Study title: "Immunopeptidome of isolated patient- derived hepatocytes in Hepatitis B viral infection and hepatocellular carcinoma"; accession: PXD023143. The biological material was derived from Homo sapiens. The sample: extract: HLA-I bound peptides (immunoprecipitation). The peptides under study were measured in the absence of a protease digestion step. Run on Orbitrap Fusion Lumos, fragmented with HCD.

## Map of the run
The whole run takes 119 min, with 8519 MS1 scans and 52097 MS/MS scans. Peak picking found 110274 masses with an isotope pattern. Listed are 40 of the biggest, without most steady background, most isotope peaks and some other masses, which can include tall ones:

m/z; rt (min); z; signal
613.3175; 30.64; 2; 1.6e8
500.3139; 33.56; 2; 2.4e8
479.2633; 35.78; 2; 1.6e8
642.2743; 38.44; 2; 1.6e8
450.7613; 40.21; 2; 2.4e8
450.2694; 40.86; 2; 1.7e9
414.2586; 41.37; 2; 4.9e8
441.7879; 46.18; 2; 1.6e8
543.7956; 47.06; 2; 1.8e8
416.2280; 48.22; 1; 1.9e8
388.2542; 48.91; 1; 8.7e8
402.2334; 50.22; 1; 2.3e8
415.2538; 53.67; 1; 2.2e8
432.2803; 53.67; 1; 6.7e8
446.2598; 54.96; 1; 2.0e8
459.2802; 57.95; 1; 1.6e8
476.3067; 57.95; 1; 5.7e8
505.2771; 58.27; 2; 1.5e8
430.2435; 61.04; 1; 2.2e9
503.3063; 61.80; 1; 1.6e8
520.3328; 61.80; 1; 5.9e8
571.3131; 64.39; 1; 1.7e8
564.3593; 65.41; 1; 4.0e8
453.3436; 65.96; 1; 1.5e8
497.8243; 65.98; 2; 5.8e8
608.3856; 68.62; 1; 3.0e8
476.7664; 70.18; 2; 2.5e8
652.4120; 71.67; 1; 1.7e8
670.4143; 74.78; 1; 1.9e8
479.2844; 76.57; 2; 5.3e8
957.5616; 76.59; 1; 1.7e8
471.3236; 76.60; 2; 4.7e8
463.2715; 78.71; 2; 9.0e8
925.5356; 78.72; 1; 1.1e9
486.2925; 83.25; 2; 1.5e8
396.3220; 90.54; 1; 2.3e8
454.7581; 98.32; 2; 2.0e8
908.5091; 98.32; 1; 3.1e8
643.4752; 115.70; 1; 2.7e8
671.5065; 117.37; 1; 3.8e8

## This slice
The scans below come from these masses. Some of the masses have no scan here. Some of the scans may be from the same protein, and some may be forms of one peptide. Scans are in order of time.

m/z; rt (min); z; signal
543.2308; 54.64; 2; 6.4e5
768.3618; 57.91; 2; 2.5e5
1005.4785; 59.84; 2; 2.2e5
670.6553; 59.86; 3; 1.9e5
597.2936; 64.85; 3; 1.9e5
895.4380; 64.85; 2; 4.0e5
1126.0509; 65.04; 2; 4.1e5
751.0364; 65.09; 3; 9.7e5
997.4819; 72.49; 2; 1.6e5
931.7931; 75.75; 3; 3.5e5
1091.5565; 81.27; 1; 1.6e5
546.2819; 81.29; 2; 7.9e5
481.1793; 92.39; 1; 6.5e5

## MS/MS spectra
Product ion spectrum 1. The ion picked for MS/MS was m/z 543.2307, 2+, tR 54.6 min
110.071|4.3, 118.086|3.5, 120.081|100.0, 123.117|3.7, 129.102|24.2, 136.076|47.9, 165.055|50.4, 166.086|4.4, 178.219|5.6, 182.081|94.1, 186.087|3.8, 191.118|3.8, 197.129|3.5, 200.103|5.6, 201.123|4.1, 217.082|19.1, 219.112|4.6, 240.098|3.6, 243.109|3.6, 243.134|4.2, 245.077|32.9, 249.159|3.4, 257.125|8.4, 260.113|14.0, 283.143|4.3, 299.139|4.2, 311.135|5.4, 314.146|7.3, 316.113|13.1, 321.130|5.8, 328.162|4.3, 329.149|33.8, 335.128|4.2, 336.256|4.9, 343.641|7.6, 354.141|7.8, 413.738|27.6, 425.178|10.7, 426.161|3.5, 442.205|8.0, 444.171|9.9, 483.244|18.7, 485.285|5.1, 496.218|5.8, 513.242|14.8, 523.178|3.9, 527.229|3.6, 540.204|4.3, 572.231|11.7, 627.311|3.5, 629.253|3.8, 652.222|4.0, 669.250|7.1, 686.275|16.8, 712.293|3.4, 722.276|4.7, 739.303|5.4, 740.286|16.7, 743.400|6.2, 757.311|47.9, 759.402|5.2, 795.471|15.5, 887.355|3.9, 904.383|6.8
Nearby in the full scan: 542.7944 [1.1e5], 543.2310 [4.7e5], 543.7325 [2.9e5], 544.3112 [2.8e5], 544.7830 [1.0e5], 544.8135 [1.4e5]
Match: DEAQQNAFY, probability 0.99
Annotated peaks: 120.081: imm. F; 136.076: imm. Y; 182.081: y1; 186.087: int. NA; 191.118: int. AF-CO; 200.103: int. AQ; 217.082: a2; 219.112: int. AF; 243.109: int. QN; 245.077: b2; 257.125: int. QQ; 314.146: int. QNA; 316.113: b3; 328.162: int. AQQ; 329.149: y2; 426.161: b4-H2O; 442.205: int. AQQN; 444.171: b4; 496.218: y4-H2O; 572.231: b5; 669.250: b6-NH3; 686.275: b6; 739.303: b7-H2O; 740.286: b7-NH3; 757.311: b7; 887.355: b8-NH3; 904.383: b8

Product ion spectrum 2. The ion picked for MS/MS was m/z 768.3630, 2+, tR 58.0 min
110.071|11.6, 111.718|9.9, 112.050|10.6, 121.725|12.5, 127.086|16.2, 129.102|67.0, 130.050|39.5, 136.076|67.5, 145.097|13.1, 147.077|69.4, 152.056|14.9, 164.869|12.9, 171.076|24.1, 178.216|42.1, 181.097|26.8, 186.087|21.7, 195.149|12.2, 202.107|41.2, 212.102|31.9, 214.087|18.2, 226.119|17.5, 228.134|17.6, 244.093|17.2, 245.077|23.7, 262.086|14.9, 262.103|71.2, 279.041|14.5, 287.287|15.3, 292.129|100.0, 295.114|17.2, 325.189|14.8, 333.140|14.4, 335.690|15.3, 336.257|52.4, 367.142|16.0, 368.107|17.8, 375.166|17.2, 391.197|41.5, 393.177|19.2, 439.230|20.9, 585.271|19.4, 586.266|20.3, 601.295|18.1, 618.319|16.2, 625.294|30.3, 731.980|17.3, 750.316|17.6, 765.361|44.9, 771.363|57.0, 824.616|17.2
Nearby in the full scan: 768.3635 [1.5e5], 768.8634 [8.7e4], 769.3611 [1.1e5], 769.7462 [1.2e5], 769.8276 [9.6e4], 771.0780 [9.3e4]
Match: YQVLNM[Oxidation]PNLNADQ, probability 0.98
Annotated peaks: 130.050: y1-NH3; 136.076: imm. Y; 147.077: y1; 186.087: int. NA; 212.102: int. PN; 228.134: int. QV; 244.093: y2-H2O; 245.077: y2-NH3; 262.086: int. NM[Oxidation]; 262.103: y2; 292.129: b2; 325.189: int. PNL; 333.140: y3; 375.166: int. LNM[Oxidation]; 391.197: b3; 439.230: int. PNLN; 601.295: b5-NH3; 618.319: b5; 625.294: int. PNLNAD; 765.361: b6; 771.363: y7

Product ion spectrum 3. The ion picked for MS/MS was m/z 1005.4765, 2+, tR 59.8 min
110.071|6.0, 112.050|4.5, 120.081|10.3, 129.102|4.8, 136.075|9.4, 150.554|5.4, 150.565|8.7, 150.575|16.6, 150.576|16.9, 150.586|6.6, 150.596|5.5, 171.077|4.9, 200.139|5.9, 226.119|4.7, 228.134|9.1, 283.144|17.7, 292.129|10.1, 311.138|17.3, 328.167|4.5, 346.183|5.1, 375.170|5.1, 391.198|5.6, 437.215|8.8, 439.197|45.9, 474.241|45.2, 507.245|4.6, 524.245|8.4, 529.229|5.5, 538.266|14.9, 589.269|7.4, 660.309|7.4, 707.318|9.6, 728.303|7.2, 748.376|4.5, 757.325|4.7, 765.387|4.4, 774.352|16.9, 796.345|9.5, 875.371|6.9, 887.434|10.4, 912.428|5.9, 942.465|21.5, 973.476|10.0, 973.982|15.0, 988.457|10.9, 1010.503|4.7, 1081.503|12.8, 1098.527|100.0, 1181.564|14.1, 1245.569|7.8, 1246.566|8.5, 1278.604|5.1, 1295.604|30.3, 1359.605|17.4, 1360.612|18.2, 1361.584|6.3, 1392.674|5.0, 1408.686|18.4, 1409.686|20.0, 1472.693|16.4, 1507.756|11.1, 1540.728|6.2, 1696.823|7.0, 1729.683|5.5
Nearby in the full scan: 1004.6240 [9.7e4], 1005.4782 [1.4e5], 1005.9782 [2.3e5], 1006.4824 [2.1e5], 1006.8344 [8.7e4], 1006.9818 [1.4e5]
Match: FYQVLNM[Oxidation]PNLNADQRNG, probability 0.99
Annotated peaks: 120.081: imm. F; 136.075: imm. Y; 200.139: int. QV-CO; 228.134: int. QV; 283.144: a2; 292.129: int. YQ; 311.138: b2; 346.183: y3; 375.170: int. LNM[Oxidation]; 391.198: int. YQV; 439.197: b3; 474.241: y4; 538.266: b4; 589.269: y5; 660.309: y6; 757.325: y7-NH3; 765.387: b6; 774.352: y7; 887.434: y8; 912.428: b7; 973.476: precursor-CH4SO++; 973.982: precursor-CH4SO++ 13C; 1081.503: y10-NH3; 1098.527: y10; 1181.564: y11-CH4SO; 1245.569: y11; 1246.566: y11 13C; 1295.604: y12-CH4SO; 1359.605: y12; 1360.612: y12 13C; 1408.686: y13-CH4SO; 1409.686: y13-CH4SO 13C; 1472.693: y13; 1507.756: y14-CH4SO

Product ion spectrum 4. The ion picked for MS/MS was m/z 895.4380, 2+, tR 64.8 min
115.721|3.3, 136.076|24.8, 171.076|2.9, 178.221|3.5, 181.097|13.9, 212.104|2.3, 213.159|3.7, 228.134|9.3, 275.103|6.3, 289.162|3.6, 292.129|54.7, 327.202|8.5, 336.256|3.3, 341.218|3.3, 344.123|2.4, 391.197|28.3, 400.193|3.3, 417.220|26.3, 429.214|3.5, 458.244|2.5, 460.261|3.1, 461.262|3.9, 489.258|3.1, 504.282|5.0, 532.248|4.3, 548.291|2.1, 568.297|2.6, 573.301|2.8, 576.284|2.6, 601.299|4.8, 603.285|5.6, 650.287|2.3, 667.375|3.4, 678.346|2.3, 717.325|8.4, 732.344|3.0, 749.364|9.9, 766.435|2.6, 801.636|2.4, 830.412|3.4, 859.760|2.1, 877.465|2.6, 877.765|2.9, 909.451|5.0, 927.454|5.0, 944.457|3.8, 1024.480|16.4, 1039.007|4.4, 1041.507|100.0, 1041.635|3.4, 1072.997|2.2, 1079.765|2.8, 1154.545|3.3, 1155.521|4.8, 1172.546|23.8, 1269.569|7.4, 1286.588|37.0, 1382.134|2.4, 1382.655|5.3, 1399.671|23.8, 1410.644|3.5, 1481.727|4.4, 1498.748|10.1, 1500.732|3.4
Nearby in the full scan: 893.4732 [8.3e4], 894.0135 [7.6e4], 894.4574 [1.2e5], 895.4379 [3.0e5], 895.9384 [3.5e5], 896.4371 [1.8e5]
Match: YQVLNMPNLNADQRN, probability 0.99
Annotated peaks: 136.076: imm. Y; 212.104: int. PN; 213.159: int. VL; 228.134: int. QV; 275.103: b2-NH3; 289.162: y2; 292.129: b2; 327.202: int. VLN; 341.218: int. QVL; 391.197: b3; 400.193: y3-NH3; 417.220: y3; 458.244: int. VLNM; 504.282: b4; 532.248: y4; 601.299: b5-NH3; 603.285: y5; 717.325: y6; 732.344: b6-NH3; 749.364: b6; 830.412: y7; 944.457: y8; 1024.480: y9-NH3; 1041.507: y9; 1154.545: y10-H2O; 1155.521: y10-NH3; 1172.546: y10; 1269.569: y11-NH3; 1286.588: y11; 1382.655: y12-NH3; 1399.671: y12; 1481.727: y13-NH3; 1498.748: y13

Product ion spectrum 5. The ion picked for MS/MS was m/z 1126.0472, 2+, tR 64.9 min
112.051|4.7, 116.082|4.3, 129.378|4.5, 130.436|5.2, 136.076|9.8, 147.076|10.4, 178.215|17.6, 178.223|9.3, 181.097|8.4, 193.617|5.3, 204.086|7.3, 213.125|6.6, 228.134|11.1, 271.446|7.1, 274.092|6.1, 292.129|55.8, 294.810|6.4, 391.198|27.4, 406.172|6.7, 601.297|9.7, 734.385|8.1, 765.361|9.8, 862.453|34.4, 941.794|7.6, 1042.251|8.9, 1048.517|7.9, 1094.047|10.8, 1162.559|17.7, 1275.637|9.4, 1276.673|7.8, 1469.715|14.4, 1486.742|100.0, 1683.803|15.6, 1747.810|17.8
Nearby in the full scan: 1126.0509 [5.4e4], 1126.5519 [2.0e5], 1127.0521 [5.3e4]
Relative to scan 2, the neutral mass is about 715.37 Da heavier. The peaks in common include scan 2's b2, b3, b6 and y1. Moved by the same mass: that scan's y3 to 1048.517 (y9 here), y7 to 1486.742 (y13 here).
Match: YQVLNM[Oxidation]PNLNADQRNGFIQ, probability 0.99
Annotated peaks: 136.076: imm. Y; 147.076: y1; 228.134: int. QV; 292.129: b2; 391.198: b3; 601.297: b5-NH3; 734.385: y6; 765.361: b6; 862.453: y7; 1048.517: y9; 1094.047: precursor-CH4SO++; 1162.559: y10; 1275.637: y11; 1469.715: y13-NH3; 1486.742: y13; 1747.810: y15

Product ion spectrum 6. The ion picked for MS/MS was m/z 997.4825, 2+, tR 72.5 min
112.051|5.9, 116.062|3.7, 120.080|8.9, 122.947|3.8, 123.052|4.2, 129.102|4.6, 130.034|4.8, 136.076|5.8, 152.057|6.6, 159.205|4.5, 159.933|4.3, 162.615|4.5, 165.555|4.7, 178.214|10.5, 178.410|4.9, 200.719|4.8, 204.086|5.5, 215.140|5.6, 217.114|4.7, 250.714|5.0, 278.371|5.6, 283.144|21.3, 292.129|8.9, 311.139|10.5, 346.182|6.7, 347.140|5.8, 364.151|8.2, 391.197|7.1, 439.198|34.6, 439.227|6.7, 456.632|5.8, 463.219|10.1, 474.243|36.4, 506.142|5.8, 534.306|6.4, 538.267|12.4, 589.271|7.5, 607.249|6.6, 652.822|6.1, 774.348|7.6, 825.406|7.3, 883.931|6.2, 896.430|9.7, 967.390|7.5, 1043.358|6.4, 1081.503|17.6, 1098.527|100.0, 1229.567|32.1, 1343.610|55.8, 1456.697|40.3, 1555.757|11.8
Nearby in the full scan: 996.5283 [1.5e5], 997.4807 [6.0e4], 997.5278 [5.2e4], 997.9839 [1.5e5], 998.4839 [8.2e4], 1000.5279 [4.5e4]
Relative to scan 3, this peptide measures about 15.99 Da lighter. Recurring here: scan 3's b2, b3, b4, y3, y4, y5, y7 and y10. Moved by the same mass: scan 3's b7 to 896.430, y11 to 1229.567, y12 to 1343.610, y13 to 1456.697.
Match: FYQVLNMPNLNADQRNG, probability 0.99
Annotated peaks: 120.080: imm. F; 136.076: imm. Y; 283.144: a2; 292.129: int. YQ; 311.139: b2; 346.182: y3; 391.197: int. YQV; 439.198: b3; 439.227: int. PNLN; 474.243: y4; 538.267: b4; 589.271: y5; 774.348: y7; 896.430: b7; 1081.503: y10-NH3; 1098.527: y10; 1229.567: y11; 1343.610: y12; 1456.697: y13; 1555.757: y14

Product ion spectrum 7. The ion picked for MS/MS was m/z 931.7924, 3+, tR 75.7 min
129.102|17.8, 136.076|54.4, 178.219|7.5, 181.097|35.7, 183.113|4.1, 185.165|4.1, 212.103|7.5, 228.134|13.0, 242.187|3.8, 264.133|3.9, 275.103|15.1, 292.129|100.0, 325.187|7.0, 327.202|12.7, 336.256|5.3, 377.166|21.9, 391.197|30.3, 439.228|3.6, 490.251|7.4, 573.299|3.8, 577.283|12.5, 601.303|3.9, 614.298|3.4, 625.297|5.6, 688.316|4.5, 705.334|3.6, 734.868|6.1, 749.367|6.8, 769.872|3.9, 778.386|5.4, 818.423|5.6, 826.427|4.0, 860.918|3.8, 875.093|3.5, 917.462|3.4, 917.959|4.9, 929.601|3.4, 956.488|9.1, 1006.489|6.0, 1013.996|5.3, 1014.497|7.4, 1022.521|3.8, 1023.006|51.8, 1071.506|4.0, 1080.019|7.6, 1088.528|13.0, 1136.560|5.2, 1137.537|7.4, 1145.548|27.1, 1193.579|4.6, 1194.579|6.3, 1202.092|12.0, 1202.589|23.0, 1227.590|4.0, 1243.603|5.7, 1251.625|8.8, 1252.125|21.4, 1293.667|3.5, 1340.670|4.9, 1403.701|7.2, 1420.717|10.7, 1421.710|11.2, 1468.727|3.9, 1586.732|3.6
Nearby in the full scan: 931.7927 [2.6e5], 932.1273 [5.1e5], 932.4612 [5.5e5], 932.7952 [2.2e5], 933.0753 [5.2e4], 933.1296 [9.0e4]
Against scan 4, the neutral mass is about 1003.49 Da heavier. The peaks in common include that scan's b2, b3 and b6. Moved by the same mass: that scan's y3 to 1420.717 (y12 here).
Match: YQVLNMPNLNADQRNGFIQSLKDD, probability 0.99
Annotated peaks: 136.076: imm. Y; 212.103: int. PN; 228.134: int. QV; 242.187: int. LK; 264.133: a2; 275.103: b2-NH3; 292.129: b2; 325.187: int. PNL; 327.202: int. VLN; 377.166: y3; 391.197: b3; 439.228: int. PNLN; 490.251: y4; 577.283: y5; 601.303: b5-NH3; 625.297: int. PNLNAD; 688.316: y6-NH3; 749.367: b6; 818.423: y7; 860.918: y15++; 917.462: y16++; 917.959: y16++ 13C; 1013.996: y18-H2O++; 1014.497: y18-NH3++; 1022.521: y9; 1023.006: y18++; 1080.019: y19-NH3++; 1088.528: y19++; 1136.560: y10; 1145.548: y20++; 1193.579: y21-NH3++; 1202.092: y21++; 1202.589: y21++ 13C; 1251.625: y22++; 1252.125: y22++ 13C; 1403.701: y12-NH3; 1420.717: y12; 1421.710: y12 13C

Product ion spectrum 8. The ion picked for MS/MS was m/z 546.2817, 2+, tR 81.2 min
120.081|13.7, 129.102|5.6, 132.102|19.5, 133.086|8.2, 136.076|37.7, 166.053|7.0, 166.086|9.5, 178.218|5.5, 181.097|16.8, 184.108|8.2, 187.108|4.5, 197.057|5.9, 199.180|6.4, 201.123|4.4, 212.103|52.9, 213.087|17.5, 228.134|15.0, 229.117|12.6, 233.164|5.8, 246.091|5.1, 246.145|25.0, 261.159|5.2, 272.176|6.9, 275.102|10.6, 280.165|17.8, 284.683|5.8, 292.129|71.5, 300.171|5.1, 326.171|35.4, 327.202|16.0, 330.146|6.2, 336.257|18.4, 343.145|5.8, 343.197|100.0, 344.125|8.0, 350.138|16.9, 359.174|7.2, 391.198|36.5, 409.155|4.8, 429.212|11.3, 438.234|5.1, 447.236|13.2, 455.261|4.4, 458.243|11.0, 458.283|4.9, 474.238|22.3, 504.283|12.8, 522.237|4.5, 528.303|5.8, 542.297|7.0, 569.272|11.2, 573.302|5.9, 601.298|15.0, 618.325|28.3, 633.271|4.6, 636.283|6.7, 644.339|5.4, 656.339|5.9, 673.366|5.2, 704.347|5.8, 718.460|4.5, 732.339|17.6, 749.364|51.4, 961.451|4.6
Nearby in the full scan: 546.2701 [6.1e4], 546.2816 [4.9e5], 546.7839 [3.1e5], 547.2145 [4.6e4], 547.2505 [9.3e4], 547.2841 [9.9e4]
Compared with scan 4, the neutral mass is about 698.31 Da lighter. Shared peaks include that scan's b2, b3, b4 and b6. Shifted by that mass: that scan's y7 to 132.102 (y1 here), y8 to 246.145 (y2 here), y9 to 343.197 (y3 here), y10 to 474.238 (y4 here).
Match: YQVLNMPNL, probability 0.99
Annotated peaks: 132.102: y1; 136.076: imm. Y; 184.108: int. PN-CO; 212.103: int. PN; 228.134: y2-H2O; 229.117: y2-NH3; 246.091: int. NM; 246.145: y2; 275.102: b2-NH3; 292.129: b2; 326.171: y3-NH3; 327.202: int. VLN; 343.145: int. NMP; 343.197: y3; 359.174: int. LNM; 391.198: b3; 455.261: int. QVLN; 458.243: int. VLNM; 474.238: y4; 504.283: b4; 601.298: b5-NH3; 618.325: b5; 732.339: b6-NH3; 749.364: b6

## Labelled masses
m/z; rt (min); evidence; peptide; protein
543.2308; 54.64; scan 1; DEAQQNAFY; spa of Staphylococcus aureus, a contaminant
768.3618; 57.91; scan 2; YQVLNM[Oxidation]PNLNADQ; spa of Staphylococcus aureus, a contaminant
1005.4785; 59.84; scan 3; FYQVLNM[Oxidation]PNLNADQRNG; spa of Staphylococcus aureus, a contaminant
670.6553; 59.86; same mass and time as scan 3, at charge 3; FYQVLNM[Oxidation]PNLNADQRNG; spa of Staphylococcus aureus, a contaminant
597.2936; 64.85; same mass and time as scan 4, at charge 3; YQVLNMPNLNADQRN; spa of Staphylococcus aureus, a contaminant
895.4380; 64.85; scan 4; YQVLNMPNLNADQRN; spa of Staphylococcus aureus, a contaminant
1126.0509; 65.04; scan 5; YQVLNM[Oxidation]PNLNADQRNGFIQ; spa of Staphylococcus aureus, a contaminant
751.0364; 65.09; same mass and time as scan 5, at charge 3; YQVLNM[Oxidation]PNLNADQRNGFIQ; spa of Staphylococcus aureus, a contaminant
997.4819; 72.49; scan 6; FYQVLNMPNLNADQRNG; spa of Staphylococcus aureus, a contaminant
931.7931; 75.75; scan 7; YQVLNMPNLNADQRNGFIQSLKDD; spa of Staphylococcus aureus, a contaminant
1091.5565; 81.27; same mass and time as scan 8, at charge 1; YQVLNMPNL; spa of Staphylococcus aureus, a contaminant
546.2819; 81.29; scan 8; YQVLNMPNL; spa of Staphylococcus aureus, a contaminant
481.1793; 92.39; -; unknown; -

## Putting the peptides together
- Scans 1, 2, 3, 4, 5, 6, 7 and 8: 7 peptides of Immunoglobulin G-binding protein A (spa, P38507, Staphylococcus aureus), a common contaminant. These scans cover residues 40-71 of its 508 residues.